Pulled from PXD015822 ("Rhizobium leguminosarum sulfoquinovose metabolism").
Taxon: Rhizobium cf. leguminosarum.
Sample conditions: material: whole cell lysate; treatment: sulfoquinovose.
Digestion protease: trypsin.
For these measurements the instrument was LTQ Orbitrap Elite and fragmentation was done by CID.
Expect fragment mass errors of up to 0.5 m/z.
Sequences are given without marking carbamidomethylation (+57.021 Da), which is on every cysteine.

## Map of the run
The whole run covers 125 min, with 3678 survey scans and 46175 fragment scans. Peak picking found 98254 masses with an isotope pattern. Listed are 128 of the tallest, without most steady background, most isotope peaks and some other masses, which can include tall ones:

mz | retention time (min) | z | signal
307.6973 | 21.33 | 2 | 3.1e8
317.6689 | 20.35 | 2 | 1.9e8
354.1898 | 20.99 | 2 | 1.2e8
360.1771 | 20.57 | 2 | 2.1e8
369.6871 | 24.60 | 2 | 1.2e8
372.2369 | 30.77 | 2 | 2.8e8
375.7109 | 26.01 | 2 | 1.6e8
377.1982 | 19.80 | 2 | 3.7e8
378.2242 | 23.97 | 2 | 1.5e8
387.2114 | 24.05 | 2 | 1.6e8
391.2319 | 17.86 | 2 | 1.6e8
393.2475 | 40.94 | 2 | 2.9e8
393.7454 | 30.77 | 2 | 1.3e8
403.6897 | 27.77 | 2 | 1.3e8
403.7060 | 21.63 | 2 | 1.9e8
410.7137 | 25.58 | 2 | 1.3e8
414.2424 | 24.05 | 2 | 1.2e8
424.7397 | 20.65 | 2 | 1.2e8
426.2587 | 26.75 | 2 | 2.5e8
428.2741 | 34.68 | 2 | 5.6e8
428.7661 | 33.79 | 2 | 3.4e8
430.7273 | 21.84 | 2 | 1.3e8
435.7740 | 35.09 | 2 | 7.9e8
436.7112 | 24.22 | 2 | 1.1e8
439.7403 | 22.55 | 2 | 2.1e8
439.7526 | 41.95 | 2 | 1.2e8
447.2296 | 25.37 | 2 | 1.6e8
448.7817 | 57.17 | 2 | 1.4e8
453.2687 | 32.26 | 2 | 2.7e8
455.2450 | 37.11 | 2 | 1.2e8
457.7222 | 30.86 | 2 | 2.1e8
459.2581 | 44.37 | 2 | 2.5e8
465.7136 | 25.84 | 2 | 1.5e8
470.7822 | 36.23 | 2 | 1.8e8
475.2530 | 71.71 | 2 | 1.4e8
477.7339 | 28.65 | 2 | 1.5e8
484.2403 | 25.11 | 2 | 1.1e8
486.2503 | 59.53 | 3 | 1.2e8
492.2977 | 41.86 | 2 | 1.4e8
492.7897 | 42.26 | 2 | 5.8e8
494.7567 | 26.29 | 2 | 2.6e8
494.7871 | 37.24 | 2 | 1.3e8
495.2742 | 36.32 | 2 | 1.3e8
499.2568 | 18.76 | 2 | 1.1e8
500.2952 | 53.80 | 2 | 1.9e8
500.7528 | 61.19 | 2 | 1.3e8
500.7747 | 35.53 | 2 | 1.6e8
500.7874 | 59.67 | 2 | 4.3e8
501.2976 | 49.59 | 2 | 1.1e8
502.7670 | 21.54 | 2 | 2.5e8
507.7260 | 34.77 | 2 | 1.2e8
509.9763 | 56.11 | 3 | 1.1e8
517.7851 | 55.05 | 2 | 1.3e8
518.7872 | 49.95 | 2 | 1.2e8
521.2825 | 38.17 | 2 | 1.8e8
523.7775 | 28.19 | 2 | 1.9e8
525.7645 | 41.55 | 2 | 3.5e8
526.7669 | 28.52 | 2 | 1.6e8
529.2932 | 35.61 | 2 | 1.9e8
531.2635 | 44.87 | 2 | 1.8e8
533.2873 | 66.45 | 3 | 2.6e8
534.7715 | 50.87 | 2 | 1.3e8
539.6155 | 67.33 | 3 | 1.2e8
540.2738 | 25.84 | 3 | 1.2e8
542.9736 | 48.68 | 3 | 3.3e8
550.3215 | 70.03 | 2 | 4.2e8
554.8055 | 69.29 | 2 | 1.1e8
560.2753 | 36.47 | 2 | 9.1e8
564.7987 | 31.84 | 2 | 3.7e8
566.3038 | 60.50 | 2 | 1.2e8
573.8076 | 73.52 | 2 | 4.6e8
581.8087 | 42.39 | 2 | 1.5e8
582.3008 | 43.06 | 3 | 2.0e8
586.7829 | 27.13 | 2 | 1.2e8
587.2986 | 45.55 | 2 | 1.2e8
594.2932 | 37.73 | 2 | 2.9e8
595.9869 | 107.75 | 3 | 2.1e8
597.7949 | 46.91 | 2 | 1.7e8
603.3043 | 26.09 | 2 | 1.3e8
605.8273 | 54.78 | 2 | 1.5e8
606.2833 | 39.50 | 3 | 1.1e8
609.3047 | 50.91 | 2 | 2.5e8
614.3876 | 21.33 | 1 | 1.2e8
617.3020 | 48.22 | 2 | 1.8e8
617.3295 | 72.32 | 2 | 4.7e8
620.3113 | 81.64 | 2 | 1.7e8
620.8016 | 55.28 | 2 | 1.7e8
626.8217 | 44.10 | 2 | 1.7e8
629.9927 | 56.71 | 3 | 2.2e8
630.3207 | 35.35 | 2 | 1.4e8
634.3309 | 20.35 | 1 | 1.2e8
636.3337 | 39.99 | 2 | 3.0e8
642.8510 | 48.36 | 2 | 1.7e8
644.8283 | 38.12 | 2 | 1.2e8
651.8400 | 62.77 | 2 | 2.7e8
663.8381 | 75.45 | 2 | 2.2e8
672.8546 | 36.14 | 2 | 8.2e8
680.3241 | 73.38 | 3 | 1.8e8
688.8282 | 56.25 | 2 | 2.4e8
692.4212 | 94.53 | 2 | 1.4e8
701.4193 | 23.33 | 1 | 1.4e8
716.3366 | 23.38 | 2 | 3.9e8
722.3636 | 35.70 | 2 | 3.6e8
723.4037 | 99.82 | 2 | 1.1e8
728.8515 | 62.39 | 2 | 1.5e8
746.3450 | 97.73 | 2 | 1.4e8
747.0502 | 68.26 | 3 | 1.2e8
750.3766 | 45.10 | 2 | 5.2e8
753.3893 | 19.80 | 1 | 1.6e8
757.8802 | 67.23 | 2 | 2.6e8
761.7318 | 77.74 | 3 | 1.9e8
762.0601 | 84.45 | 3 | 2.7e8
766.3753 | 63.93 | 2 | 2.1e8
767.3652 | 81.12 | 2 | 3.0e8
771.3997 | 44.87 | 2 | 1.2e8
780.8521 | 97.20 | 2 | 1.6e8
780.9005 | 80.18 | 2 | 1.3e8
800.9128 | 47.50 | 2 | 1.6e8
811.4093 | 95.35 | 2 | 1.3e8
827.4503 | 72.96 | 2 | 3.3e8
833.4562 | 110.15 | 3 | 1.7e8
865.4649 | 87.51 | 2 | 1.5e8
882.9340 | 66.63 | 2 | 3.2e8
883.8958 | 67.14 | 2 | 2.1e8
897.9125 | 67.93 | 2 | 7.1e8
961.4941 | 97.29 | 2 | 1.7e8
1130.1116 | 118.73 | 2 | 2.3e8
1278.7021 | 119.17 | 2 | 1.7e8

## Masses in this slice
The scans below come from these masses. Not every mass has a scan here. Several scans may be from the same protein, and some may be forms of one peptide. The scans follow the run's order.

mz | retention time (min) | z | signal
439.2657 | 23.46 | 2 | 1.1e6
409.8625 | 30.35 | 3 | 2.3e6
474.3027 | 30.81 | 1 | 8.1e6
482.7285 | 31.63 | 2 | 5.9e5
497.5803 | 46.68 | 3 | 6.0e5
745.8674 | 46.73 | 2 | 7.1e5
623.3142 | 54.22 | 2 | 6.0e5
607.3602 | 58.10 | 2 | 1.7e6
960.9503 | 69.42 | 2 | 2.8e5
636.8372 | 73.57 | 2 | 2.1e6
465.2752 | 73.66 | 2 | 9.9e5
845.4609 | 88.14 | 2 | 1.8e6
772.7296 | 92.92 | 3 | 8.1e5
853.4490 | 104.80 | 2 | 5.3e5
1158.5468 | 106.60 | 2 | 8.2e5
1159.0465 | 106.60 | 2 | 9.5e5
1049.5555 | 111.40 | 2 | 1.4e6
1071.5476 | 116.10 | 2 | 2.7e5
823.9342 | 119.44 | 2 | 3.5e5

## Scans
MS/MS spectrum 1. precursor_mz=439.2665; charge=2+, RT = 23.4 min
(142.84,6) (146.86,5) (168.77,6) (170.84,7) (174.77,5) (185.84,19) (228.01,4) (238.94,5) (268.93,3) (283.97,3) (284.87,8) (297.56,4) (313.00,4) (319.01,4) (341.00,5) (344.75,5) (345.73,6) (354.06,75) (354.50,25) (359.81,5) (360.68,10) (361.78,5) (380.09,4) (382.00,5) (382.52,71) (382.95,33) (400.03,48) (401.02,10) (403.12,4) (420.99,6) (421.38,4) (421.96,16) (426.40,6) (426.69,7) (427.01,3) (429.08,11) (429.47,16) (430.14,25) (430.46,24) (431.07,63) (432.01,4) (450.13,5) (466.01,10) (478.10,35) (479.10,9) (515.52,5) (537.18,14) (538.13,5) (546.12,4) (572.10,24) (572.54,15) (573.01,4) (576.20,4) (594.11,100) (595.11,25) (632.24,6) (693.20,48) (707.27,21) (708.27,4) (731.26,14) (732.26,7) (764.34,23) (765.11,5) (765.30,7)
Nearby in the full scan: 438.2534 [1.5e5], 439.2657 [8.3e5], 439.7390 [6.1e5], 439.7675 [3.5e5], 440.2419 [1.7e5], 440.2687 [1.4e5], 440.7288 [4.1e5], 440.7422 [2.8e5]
Peptide matches:
- LGIGHPGVK | 0.99
Labelled peaks:
| m/z | ion |
|---|---|
| 228.01 | y2-H2O |
| 283.97 | b3 |
| 297.56 | y6²⁺ |
| 341.00 | b4 |
| 354.06 | y7²⁺ |
| 382.52 | y8²⁺ |
| 400.03 | y4 |
| 401.02 | y4 iso1 |
| 430.14 | precursor-H2O²⁺ |
| 431.07 | precursor-NH3²⁺ |
| 450.13 | a5 |
| 478.10 | b5 |
| 479.10 | b5 iso1 |
| 537.18 | y5 |
| 538.13 | y5 iso1 |
| 576.20 | y6-H2O |
| 594.11 | y6 |
| 595.11 | y6 iso1 |
| 632.24 | b7 |
| 707.27 | y7 |
| 708.27 | y7 iso1 |
| 731.26 | b8 |
| 732.26 | b8 iso1 |
| 764.34 | y8 |

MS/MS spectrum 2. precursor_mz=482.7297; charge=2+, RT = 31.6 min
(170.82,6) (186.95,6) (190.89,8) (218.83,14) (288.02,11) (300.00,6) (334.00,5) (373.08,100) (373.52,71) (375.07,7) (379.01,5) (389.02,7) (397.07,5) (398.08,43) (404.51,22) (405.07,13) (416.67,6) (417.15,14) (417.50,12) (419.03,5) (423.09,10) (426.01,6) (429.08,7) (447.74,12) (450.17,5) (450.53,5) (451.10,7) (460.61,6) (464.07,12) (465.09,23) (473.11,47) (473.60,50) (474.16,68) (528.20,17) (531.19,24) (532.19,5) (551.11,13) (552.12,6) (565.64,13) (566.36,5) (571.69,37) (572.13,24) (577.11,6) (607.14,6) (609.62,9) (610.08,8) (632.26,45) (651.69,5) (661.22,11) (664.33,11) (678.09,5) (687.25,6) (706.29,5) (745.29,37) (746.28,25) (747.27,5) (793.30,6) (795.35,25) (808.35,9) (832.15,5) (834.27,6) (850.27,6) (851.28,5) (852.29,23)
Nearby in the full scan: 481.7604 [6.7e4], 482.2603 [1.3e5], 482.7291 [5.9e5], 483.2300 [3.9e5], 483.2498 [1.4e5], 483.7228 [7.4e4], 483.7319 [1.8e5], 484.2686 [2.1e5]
Peptide matches: no reliable match

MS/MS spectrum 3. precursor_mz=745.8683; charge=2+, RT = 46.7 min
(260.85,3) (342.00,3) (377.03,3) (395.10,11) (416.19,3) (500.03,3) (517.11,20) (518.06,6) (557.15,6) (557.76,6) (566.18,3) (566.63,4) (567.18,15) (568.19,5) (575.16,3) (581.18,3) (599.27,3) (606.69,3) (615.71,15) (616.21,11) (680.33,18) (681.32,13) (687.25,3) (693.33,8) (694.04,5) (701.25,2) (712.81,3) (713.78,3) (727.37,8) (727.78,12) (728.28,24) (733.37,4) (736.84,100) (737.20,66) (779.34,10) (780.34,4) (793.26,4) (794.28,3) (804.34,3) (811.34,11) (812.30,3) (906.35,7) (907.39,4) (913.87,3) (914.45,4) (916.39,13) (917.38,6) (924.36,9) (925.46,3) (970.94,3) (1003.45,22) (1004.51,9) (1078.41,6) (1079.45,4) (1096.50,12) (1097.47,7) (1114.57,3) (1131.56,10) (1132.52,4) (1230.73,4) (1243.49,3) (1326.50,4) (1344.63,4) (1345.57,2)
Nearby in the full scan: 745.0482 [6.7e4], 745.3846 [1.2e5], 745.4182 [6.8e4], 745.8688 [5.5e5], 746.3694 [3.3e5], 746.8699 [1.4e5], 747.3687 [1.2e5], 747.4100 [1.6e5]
Peptide matches:
- EMVQSHVLGDFTK | 0.99
Labelled peaks:
| m/z | ion |
|---|---|
| 342.00 | b3-H2O |
| 395.10 | y3 |
| 557.15 | b5-H2O |
| 566.18 | y10²⁺ |
| 567.18 | y5 |
| 568.19 | y5 iso1 |
| 575.16 | b5 |
| 615.71 | y11²⁺ |
| 680.33 | y6 |
| 736.84 | precursor-H2O²⁺ |
| 779.34 | y7 |
| 780.34 | y7 iso1 |
| 793.26 | b7-H2O |
| 811.34 | b7 |
| 812.30 | b7 iso1 |
| 906.35 | b8-H2O |
| 916.39 | y8 |
| 917.38 | y8 iso1 |
| 924.36 | b8 |
| 925.46 | b8 iso1 |
| 1003.45 | y9 |
| 1004.51 | y9 iso1 |
| 1078.41 | b10-H2O |
| 1096.50 | b10 |
| 1097.47 | b10 iso1 |
| 1114.57 | y10-NH3 |
| 1131.56 | y10 |
| 1132.52 | y10 iso1 |
| 1243.49 | b11 |
| 1326.50 | b12-H2O |

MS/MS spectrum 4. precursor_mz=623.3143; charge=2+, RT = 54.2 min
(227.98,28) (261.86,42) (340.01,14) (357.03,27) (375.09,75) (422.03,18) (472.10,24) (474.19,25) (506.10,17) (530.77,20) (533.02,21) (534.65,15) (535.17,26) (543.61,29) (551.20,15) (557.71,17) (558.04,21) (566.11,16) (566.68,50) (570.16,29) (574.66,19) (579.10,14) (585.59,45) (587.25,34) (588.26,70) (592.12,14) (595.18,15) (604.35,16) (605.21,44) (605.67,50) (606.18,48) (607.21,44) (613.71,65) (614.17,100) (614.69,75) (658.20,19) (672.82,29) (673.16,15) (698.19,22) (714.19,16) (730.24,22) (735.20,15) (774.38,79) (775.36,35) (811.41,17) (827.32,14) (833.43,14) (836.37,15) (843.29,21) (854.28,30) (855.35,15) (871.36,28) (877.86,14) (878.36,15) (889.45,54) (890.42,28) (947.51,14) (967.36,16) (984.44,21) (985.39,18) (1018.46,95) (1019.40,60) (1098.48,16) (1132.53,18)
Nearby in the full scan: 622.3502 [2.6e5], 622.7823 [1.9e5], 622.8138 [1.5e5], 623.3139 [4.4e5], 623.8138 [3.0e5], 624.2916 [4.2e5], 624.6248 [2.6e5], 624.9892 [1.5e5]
Peptide matches:
- INEDWNVISR | 0.99
Labelled peaks:
| m/z | ion |
|---|---|
| 227.98 | b2 |
| 340.01 | b3-NH3 |
| 357.03 | b3 |
| 375.09 | y3 |
| 472.10 | b4 |
| 474.19 | y4 |
| 566.68 | y9²⁺ |
| 588.26 | y5 |
| 614.17 | precursor-H2O²⁺ |
| 658.20 | b5 |
| 774.38 | y6 |
| 775.36 | y6 iso1 |
| 854.28 | b7-NH3 |
| 855.35 | b7-NH3 iso1 |
| 871.36 | b7 |
| 889.45 | y7 |
| 890.42 | y7 iso1 |
| 967.36 | b8-NH3 |
| 984.44 | b8 |
| 1018.46 | y8 |
| 1019.40 | y8 iso1 |
| 1132.53 | y9 |

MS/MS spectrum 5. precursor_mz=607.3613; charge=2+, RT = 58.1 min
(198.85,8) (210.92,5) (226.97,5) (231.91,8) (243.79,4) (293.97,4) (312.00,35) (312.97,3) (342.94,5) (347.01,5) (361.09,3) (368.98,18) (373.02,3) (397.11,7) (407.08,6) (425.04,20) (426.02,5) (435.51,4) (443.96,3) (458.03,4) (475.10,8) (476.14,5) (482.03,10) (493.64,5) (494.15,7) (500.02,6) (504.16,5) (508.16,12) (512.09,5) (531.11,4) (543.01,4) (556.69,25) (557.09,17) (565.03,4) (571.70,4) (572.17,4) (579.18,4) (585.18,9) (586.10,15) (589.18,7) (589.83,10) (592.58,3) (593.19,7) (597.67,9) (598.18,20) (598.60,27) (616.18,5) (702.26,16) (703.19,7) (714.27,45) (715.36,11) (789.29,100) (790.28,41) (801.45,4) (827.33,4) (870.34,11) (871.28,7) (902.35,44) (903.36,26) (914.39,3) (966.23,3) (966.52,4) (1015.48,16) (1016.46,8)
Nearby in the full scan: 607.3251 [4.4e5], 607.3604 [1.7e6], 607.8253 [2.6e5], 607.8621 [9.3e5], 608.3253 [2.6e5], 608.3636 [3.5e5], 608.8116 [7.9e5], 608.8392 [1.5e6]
Peptide matches:
- TPIISVQNLTK | 0.99
Labelled peaks:
| m/z | ion |
|---|---|
| 198.85 | b2 |
| 293.97 | b3-H2O |
| 312.00 | b3 |
| 361.09 | y3 |
| 397.11 | a4 |
| 407.08 | b4-H2O |
| 425.04 | b4 |
| 426.02 | b4 iso1 |
| 458.03 | y4-NH3 |
| 475.10 | y4 |
| 494.15 | b5-H2O |
| 508.16 | y9²⁺ |
| 512.09 | b5 |
| 556.69 | y10²⁺ |
| 585.18 | y5-H2O |
| 586.10 | y5-NH3 |
| 593.19 | b6-H2O |
| 598.18 | precursor-H2O²⁺ |
| 702.26 | y6 |
| 703.19 | y6 iso1 |
| 789.29 | y7 |
| 790.28 | y7 iso1 |
| 902.35 | y8 |
| 903.36 | y8 iso1 |
| 966.52 | b9 |
| 1015.48 | y9 |
| 1016.46 | y9 iso1 |

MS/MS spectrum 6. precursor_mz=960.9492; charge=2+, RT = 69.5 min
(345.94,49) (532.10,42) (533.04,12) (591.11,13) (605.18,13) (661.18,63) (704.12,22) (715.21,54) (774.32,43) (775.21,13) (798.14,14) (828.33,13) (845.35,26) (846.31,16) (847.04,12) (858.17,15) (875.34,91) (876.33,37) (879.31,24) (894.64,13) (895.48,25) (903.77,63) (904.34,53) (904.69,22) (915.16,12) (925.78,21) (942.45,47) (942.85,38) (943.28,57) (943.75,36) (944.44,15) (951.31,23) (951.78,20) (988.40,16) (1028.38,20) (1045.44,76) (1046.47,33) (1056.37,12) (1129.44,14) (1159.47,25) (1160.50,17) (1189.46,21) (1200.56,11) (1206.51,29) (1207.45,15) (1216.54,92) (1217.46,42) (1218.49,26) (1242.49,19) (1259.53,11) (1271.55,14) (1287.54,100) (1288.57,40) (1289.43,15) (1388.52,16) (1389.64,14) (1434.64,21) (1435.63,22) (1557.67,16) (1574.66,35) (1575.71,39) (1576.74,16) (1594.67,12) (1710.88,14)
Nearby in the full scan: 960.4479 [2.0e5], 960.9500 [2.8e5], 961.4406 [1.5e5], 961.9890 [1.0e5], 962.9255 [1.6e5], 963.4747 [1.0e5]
Peptide matches:
- LPDCFAGN(deam)GLTLEADGNR | 0.90
Labelled peaks:
| m/z | ion |
|---|---|
| 345.94 | y3 |
| 532.10 | y5 |
| 533.04 | y5 iso1 |
| 605.18 | a5 |
| 661.18 | y6 |
| 704.12 | b6 |
| 774.32 | y7 |
| 775.21 | y7 iso1 |
| 875.34 | y8 |
| 895.48 | y17-H2O²⁺ |
| 904.34 | y17²⁺ |
| 951.78 | precursor-H2O²⁺ |
| 988.40 | y9 |
| 1028.38 | b10-H2O or y10-NH3 |
| 1045.44 | y10 |
| 1129.44 | b11-H2O |
| 1160.50 | y11 |
| 1200.56 | y12-NH3 |
| 1217.46 | y12 |
| 1218.49 | y12 iso1 |
| 1242.49 | b12-H2O |
| 1271.55 | y13-NH3 |
| 1288.57 | y13 |
| 1289.43 | y13 iso1 |
| 1435.63 | y14 |
| 1557.67 | b15-H2O |
| 1575.71 | b15 |
| 1576.74 | b15 iso1 |

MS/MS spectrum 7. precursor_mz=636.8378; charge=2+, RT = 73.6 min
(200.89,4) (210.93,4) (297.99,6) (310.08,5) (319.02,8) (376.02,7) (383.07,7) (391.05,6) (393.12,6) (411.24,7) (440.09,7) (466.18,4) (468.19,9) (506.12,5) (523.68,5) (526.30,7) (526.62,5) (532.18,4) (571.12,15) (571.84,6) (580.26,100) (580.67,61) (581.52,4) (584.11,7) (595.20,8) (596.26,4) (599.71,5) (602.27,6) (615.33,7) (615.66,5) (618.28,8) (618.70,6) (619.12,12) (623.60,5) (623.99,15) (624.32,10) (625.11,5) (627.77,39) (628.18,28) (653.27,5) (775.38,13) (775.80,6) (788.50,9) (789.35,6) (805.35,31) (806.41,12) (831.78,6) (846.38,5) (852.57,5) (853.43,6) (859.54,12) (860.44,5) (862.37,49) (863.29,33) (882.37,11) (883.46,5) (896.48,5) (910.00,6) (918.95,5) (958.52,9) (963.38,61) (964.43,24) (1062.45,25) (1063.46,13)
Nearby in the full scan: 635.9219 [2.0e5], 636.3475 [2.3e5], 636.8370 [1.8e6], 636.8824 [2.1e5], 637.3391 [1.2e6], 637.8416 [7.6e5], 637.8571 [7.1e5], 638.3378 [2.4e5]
Peptide matches:
- LPVTGPMADMLK | 0.99
Labelled peaks:
| m/z | ion |
|---|---|
| 310.08 | b3 |
| 391.05 | y3 |
| 393.12 | b4-H2O |
| 411.24 | b4 |
| 468.19 | b5 |
| 506.12 | y4 |
| 580.26 | y11²⁺ |
| 627.77 | precursor-H2O²⁺ |
| 805.35 | y7 |
| 806.41 | y7 iso1 |
| 862.37 | y8 |
| 863.29 | y8 iso1 |
| 882.37 | b9 |
| 883.46 | b9 iso1 |
| 963.38 | y9 |
| 964.43 | y9 iso1 |
| 1062.45 | y10 |
| 1063.46 | y10 iso1 |

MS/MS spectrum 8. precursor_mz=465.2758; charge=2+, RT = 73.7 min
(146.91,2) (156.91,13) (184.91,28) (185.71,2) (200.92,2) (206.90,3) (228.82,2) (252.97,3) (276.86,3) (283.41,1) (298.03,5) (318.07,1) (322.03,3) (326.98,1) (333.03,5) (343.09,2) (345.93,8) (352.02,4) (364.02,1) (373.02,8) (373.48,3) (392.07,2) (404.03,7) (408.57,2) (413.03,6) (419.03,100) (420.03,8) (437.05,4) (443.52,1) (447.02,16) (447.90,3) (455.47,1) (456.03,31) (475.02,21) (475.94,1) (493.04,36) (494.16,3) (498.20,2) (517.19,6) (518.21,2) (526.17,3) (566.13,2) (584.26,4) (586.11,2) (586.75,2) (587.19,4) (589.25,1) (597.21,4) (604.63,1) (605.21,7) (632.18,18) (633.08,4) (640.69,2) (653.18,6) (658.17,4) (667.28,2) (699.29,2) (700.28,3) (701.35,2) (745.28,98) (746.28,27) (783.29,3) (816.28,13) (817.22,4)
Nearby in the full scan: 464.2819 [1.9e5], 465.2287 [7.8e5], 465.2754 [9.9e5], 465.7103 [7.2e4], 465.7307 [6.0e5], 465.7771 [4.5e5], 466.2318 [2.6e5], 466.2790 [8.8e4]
Peptide matches:
- LALDLAWK | 0.99
Labelled peaks:
| m/z | ion |
|---|---|
| 156.91 | a2 |
| 184.91 | b2 |
| 298.03 | b3 |
| 333.03 | y2 |
| 373.02 | y6²⁺ |
| 404.03 | y3 |
| 413.03 | b4 |
| 456.03 | precursor-H2O²⁺ |
| 517.19 | y4 |
| 518.21 | y4 iso1 |
| 526.17 | b5 |
| 597.21 | b6 |
| 632.18 | y5 |
| 633.08 | y5 iso1 |
| 745.28 | y6 |
| 746.28 | y6 iso1 |
| 783.29 | b7 |
| 816.28 | y7 |
| 817.22 | y7 iso1 |

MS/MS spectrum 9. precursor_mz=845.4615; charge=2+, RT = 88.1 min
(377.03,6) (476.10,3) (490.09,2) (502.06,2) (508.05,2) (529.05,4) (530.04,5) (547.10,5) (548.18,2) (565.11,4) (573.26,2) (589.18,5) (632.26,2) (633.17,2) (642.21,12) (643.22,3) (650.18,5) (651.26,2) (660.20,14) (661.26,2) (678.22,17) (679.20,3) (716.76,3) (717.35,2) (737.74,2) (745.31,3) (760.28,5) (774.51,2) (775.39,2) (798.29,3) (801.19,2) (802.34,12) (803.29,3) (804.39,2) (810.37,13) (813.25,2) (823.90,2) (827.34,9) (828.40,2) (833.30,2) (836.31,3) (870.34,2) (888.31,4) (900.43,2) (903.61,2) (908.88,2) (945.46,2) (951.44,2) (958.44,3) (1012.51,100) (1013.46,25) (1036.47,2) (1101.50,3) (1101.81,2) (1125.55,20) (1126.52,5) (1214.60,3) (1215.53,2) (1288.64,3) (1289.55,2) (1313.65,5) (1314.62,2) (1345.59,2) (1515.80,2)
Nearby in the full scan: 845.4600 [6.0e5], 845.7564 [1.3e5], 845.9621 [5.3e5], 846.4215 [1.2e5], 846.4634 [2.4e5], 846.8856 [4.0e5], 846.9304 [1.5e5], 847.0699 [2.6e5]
Peptide matches:
- GLSSGYLPIGGVLVSDR | 0.99
Labelled peaks:
| m/z | ion |
|---|---|
| 377.03 | y3 |
| 476.10 | y4 |
| 547.10 | b6-H2O |
| 548.18 | b6-H2O iso1 |
| 565.11 | b6 |
| 589.18 | y5 |
| 650.18 | a7 |
| 660.20 | b7-H2O |
| 661.26 | b7-H2O iso1 |
| 678.22 | b7 |
| 679.20 | b7 iso1 |
| 716.76 | y14²⁺ |
| 745.31 | y7 |
| 760.28 | y15²⁺ |
| 802.34 | y8 |
| 803.29 | y8 iso1 |
| 836.31 | precursor-H2O²⁺ |
| 870.34 | b9-H2O |
| 888.31 | b9 |
| 945.46 | b10 |
| 1012.51 | y10 |
| 1013.46 | y10 iso1 |
| 1101.50 | b12 |
| 1125.55 | y11 |
| 1126.52 | y11 iso1 |
| 1214.60 | b13 |
| 1215.53 | b13 iso1 |
| 1288.64 | y12 |
| 1289.55 | y12 iso1 |
| 1313.65 | b14 |
| 1314.62 | b14 iso1 |
| 1345.59 | y13 |
| 1515.80 | b16 |

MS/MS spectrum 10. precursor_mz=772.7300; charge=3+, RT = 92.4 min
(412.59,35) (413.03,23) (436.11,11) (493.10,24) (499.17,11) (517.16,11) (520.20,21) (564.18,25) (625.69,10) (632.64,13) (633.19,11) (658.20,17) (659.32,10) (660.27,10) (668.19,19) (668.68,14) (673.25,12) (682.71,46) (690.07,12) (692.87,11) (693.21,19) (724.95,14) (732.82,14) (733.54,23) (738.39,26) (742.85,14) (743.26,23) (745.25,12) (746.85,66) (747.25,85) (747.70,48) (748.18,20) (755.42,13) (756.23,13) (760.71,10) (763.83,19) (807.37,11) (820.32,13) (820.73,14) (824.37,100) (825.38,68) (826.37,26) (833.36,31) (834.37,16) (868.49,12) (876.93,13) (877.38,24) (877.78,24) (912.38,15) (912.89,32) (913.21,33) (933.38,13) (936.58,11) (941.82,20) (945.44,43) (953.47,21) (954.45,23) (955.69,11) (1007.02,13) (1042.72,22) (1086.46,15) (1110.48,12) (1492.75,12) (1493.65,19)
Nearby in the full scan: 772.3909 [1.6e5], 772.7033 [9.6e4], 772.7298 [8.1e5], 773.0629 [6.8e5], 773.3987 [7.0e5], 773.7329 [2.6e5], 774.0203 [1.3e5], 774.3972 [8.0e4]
Peptide matches:
- LGAWFGHQYFGVEPDLAPIAK | 0.80
- SVVYKEEEGSYLVGVLAGMASK | 0.05
- something unlisted | 0.15
The evidence is split between these peptides.
Labelled peaks for the first candidate:
| m/z | ion |
|---|---|
| 413.03 | y8²⁺ |
| 499.17 | y5 |
| 633.19 | b11²⁺ |
| 682.71 | b12²⁺ |
| 747.25 | b13²⁺ |
| 807.37 | y8-NH3 |
| 824.37 | y8 |
| 825.38 | y8 iso1 |
| 945.44 | y17²⁺ or b17²⁺ |
| 953.47 | y9 |
| 1492.75 | b13 |

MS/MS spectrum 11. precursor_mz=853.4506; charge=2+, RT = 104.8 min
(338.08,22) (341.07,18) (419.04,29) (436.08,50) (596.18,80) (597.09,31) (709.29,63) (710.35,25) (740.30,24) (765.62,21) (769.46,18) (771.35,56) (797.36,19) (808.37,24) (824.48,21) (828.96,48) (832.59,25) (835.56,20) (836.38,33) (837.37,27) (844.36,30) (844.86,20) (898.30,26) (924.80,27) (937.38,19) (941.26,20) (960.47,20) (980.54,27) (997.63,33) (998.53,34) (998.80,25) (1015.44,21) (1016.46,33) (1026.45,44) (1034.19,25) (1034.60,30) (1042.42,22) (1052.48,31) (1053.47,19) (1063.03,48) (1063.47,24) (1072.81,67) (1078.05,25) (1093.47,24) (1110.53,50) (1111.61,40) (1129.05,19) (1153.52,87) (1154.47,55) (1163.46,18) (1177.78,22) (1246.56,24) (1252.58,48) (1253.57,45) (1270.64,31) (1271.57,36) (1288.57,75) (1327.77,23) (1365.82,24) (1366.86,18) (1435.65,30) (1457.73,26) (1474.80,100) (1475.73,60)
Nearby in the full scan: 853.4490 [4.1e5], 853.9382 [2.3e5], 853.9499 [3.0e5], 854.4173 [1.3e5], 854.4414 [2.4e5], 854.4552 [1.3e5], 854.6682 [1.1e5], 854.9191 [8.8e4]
Peptide matches:
- NILLVTDEVICGFGR | 0.99
Labelled peaks:
| m/z | ion |
|---|---|
| 341.07 | b3 |
| 436.08 | y4 |
| 596.18 | y5 |
| 597.09 | y5 iso1 |
| 709.29 | y6 |
| 710.35 | y6 iso1 |
| 769.46 | b7 |
| 808.37 | y7 |
| 844.36 | precursor-H2O²⁺ |
| 937.38 | y8 |
| 980.54 | b9-NH3 |
| 997.63 | b9 |
| 1052.48 | y9 |
| 1053.47 | y9 iso1 |
| 1110.53 | b10 |
| 1111.61 | b10 iso1 |
| 1153.52 | y10 |
| 1154.47 | y10 iso1 |
| 1252.58 | y11 |
| 1253.57 | y11 iso1 |
| 1270.64 | b11 |
| 1327.77 | b12 |
| 1457.73 | b13-NH3 |
| 1474.80 | b13 |
| 1475.73 | b13 iso1 |

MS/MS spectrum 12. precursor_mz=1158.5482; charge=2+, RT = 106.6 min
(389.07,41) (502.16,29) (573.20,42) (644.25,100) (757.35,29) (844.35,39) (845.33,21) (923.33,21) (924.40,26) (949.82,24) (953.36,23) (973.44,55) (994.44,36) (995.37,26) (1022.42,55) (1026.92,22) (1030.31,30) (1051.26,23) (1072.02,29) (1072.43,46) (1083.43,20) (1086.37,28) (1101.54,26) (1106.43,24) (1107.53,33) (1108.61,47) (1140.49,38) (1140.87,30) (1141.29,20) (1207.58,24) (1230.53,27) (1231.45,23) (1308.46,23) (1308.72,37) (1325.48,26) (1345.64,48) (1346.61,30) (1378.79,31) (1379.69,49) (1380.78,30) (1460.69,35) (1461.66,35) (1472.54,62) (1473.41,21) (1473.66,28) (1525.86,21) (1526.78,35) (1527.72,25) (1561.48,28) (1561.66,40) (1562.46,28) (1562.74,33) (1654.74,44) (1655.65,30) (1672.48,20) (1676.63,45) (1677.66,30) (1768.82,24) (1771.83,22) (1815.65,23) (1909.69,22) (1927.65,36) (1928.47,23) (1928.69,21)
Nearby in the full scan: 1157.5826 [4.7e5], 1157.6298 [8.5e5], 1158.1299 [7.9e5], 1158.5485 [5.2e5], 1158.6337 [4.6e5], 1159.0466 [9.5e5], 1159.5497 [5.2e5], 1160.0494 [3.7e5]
Peptide matches:
- LTYDFDTDDEQESIAALLTR | 0.99
Labelled peaks:
| m/z | ion |
|---|---|
| 389.07 | y3 |
| 502.16 | y4 |
| 573.20 | y5 |
| 644.25 | y6 |
| 757.35 | y7 |
| 844.35 | y8 |
| 845.33 | y8 iso1 |
| 953.36 | b8-H2O |
| 973.44 | y9 |
| 1051.26 | y18²⁺ |
| 1083.43 | y10-H2O |
| 1086.37 | b9 |
| 1101.54 | y10 |
| 1230.53 | y11 |
| 1231.45 | y11 iso1 |
| 1345.64 | y12 |
| 1346.61 | y12 iso1 |
| 1460.69 | y13 |
| 1461.66 | y13 iso1 |
| 1472.54 | b12 |
| 1473.41 | b12 iso1 |
| 1561.66 | y14 |
| 1672.48 | b14 |
| 1676.63 | y15 |
| 1677.66 | y15 iso1 |
| 1909.69 | b17-H2O |
| 1927.65 | b17 |
| 1928.47 | b17 iso1 |

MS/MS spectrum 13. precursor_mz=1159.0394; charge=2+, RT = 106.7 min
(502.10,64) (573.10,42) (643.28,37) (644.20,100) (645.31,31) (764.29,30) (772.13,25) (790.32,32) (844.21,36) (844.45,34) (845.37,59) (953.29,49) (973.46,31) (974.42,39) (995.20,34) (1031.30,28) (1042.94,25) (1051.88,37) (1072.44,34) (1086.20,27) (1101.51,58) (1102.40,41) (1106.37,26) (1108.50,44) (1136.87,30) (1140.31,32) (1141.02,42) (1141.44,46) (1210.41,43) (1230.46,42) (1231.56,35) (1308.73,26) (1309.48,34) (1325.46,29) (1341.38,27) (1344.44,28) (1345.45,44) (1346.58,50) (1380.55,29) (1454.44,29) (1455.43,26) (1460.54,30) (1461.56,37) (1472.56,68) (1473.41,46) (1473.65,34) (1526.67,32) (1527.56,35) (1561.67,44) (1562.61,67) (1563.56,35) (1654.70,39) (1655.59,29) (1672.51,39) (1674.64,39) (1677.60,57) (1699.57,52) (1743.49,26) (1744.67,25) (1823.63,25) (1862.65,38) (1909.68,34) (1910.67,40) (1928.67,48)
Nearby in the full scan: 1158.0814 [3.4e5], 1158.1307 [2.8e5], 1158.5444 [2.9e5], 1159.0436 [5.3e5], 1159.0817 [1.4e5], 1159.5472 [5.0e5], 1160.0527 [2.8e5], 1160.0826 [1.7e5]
Relative to scan 12, this peptide measures about 0.98 Da heavier. Recurring here: that scan's b9, y4, y5, y6, y8 and y9.
Peptide matches:
- LTYDFDTDDEQ(deam)ESIAALLTR | 0.60
- something unlisted | 0.40
Labelled peaks:
| m/z | ion |
|---|---|
| 502.10 | y4 |
| 573.10 | y5 |
| 644.20 | y6 |
| 645.31 | y6 iso1 |
| 844.21 | y8 |
| 953.29 | b8-H2O |
| 973.46 | y9 |
| 1042.94 | y18-H2O²⁺ |
| 1051.88 | y18²⁺ |
| 1086.20 | b9 |
| 1102.40 | y10 |
| 1344.44 | b11 |
| 1346.58 | y12 |
| 1461.56 | y13 |
| 1562.61 | y14 |
| 1563.56 | y14 iso1 |
| 1677.60 | y15 |
| 1928.67 | b17 |

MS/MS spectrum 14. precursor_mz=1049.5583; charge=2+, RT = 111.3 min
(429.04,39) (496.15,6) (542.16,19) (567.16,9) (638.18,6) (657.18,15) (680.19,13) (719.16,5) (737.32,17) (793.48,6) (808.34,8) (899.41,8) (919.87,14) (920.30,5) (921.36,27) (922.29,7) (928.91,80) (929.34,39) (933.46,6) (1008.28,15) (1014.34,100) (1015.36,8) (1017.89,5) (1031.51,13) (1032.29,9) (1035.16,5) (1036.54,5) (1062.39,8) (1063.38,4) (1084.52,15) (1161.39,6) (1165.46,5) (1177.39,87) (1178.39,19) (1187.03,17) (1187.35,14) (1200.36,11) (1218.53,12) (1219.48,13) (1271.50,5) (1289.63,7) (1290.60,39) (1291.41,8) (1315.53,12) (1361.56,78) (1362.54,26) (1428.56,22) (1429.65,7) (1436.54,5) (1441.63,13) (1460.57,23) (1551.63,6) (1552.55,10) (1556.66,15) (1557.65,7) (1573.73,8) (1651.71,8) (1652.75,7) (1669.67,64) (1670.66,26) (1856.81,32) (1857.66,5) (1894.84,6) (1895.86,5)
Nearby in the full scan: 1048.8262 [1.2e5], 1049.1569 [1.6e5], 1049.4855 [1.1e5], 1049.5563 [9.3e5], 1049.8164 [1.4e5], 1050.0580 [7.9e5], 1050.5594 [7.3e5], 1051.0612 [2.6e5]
Peptide matches:
- LQPADLVAIYDELDLPQGK | 0.99
Labelled peaks:
| m/z | ion |
|---|---|
| 429.04 | y4 |
| 542.16 | y5 |
| 638.18 | b6 |
| 657.18 | y6 |
| 719.16 | b7-H2O |
| 737.32 | b7 |
| 808.34 | b8 |
| 899.41 | y8 |
| 919.87 | y17-H2O²⁺ |
| 921.36 | b9 |
| 922.29 | b9 iso1 |
| 928.91 | y17²⁺ |
| 1014.34 | y9 |
| 1015.36 | y9 iso1 |
| 1084.52 | b10 |
| 1177.39 | y10 |
| 1178.39 | y10 iso1 |
| 1290.60 | y11 |
| 1291.41 | y11 iso1 |
| 1361.56 | y12 |
| 1362.54 | y12 iso1 |
| 1441.63 | b13 |
| 1460.57 | y13 |
| 1556.66 | b14 |
| 1557.65 | b14 iso1 |
| 1573.73 | y14 |
| 1651.71 | b15-H2O |
| 1669.67 | b15 |
| 1856.81 | y17 |
| 1857.66 | y17 iso1 |
| 1894.84 | b17 |
| 1895.86 | b17 iso1 |

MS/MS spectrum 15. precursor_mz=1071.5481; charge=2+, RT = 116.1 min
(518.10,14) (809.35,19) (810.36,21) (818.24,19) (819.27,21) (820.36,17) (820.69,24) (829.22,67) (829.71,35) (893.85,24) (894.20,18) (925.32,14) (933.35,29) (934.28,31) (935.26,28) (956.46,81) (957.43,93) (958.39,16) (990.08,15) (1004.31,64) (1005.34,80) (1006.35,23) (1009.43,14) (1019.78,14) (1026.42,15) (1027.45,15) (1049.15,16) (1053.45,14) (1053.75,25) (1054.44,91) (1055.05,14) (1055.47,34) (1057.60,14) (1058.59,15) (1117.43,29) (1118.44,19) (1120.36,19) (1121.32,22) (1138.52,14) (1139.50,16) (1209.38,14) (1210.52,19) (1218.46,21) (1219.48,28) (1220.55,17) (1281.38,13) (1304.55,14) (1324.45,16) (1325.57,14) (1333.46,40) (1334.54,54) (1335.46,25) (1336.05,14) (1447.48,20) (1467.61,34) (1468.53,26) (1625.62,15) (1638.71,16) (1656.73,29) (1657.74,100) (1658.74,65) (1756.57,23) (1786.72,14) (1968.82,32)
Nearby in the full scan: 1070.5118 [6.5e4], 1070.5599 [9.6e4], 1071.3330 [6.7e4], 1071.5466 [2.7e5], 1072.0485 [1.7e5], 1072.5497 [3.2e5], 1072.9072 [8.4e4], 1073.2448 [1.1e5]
Peptide matches:
- AWVEPLLDTLADNADMLVR | 0.99
Labelled peaks:
| m/z | ion |
|---|---|
| 518.10 | y4 |
| 809.35 | b7 |
| 818.24 | y7 |
| 829.22 | y15²⁺ |
| 893.85 | y16²⁺ |
| 933.35 | y8 |
| 1004.31 | y9 |
| 1117.43 | y10 |
| 1118.44 | y10 iso1 |
| 1138.52 | b10 |
| 1218.46 | y11 |
| 1324.45 | b12 |
| 1325.57 | b12 iso1 |
| 1333.46 | y12 |
| 1638.71 | y15-H2O |
| 1656.73 | y15 |

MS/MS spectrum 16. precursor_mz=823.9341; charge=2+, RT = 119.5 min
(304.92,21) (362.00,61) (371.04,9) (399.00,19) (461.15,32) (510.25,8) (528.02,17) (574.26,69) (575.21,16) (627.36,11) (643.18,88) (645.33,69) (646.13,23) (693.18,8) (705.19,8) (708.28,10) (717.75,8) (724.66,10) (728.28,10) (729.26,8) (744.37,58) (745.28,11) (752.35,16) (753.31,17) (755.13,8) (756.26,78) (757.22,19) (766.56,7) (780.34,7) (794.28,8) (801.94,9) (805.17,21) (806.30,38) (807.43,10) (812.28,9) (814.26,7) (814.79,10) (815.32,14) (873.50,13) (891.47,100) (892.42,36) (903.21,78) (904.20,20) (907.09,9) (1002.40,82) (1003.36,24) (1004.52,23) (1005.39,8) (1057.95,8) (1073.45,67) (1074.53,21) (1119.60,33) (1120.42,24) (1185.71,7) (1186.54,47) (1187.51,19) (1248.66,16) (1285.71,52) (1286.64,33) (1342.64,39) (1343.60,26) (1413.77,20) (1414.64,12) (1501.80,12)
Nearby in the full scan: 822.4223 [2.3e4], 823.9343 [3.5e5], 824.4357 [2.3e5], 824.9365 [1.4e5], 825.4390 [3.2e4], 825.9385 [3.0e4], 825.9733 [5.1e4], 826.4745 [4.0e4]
Peptide matches:
- (pyro)-QSSLEDIFVALVGASK | 0.99
Labelled peaks:
| m/z | ion |
|---|---|
| 362.00 | y4 |
| 371.04 | a4 |
| 399.00 | b4 |
| 461.15 | y5 |
| 510.25 | b5-H2O |
| 528.02 | b5 |
| 574.26 | y6 |
| 575.21 | y6 iso1 |
| 627.36 | y7-H2O |
| 643.18 | b6 |
| 645.33 | y7 |
| 646.13 | y7 iso1 |
| 728.28 | a7 |
| 744.37 | y8 |
| 745.28 | y8 iso1 |
| 756.26 | b7 |
| 757.22 | b7 iso1 |
| 814.79 | precursor-H2O²⁺ |
| 873.50 | y9-H2O |
| 891.47 | y9 |
| 892.42 | y9 iso1 |
| 903.21 | b8 |
| 904.20 | b8 iso1 |
| 1002.40 | b9 |
| 1003.36 | b9 iso1 |
| 1004.52 | y10 |
| 1005.39 | y10 iso1 |
| 1073.45 | b10 |
| 1074.53 | b10 iso1 |
| 1119.60 | y11 |
| 1120.42 | y11 iso1 |
| 1186.54 | b11 |
| 1187.51 | b11 iso1 |
| 1248.66 | y12 |
| 1285.71 | b12 |
| 1286.64 | b12 iso1 |
| 1342.64 | b13 |
| 1343.60 | b13 iso1 |
| 1413.77 | b14 |
| 1414.64 | b14 iso1 |

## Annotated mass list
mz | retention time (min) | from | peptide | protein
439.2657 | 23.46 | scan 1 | LGIGHPGVK | pth
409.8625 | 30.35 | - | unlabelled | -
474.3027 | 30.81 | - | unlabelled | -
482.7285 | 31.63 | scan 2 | unlabelled | -
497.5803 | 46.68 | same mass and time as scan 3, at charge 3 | EMVQSHVLGDFTK | pth
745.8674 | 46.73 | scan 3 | EMVQSHVLGDFTK | pth
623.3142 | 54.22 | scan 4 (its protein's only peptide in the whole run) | INEDWNVISR | Transporter (A0A444IHZ7) (rests on one peptide)
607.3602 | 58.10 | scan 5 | TPIISVQNLTK | ABC transporter ATP-binding protein (A0A7Y2R9F4)
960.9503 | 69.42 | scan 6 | LPDCFAGN(deam)GLTLEADGNR | ABC transporter ATP-binding protein (A0A7Y2R9F4)
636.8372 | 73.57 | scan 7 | LPVTGPMADMLK | pth
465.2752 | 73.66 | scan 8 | LALDLAWK | Aminotransferase (A0A1B1C532)
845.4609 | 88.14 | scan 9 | GLSSGYLPIGGVLVSDR | Aminotransferase (A0A1B1C532)
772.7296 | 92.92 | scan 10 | LGAWFGHQYFGVEPDLAPIAK (uncertain) | Aminotransferase (A0A1B1C532), if the peptide is right
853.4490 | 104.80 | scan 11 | NILLVTDEVICGFGR | Aminotransferase (A0A1B1C532)
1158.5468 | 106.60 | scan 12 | LTYDFDTDDEQESIAALLTR | ABC transporter ATP-binding protein (A0A7Y2R9F4)
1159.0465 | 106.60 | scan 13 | LTYDFDTDDEQ(deam)ESIAALLTR (uncertain) | ABC transporter ATP-binding protein (A0A7Y2R9F4), if the peptide is right
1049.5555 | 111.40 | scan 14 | LQPADLVAIYDELDLPQGK | pth
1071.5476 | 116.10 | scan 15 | AWVEPLLDTLADNADMLVR | pth
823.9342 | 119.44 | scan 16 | (pyro)-QSSLEDIFVALVGASK | ABC transporter ATP-binding protein (A0A7Y2R9F4)

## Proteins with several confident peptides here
- Scans 1, 3, 7, 14 and 15: 5 peptides of Peptidyl-tRNA hydrolase (pth, A0A7Y2W6D9, Rhizobium laguerreae). These scans cover residues 81-99, 130-151, 155-173 and 224-235 of its 243 residues.
- Scans 5, 6, 12 and 16: 4 peptides of ABC transporter ATP-binding protein (HLI17_25775, A0A7Y2R9F4, Rhizobium laguerreae). These scans cover residues 2-12, 241-278 and 293-308 of its 308 residues. Scan 13 may belong here too.
- Scans 8, 9 and 11: 3 peptides of Aminotransferase (BA011_03115, A0A1B1C532, Rhizobium leguminosarum). These scans cover residues 253-267, 289-305 and 444-451 of its 455 residues. Scan 10 may belong here too.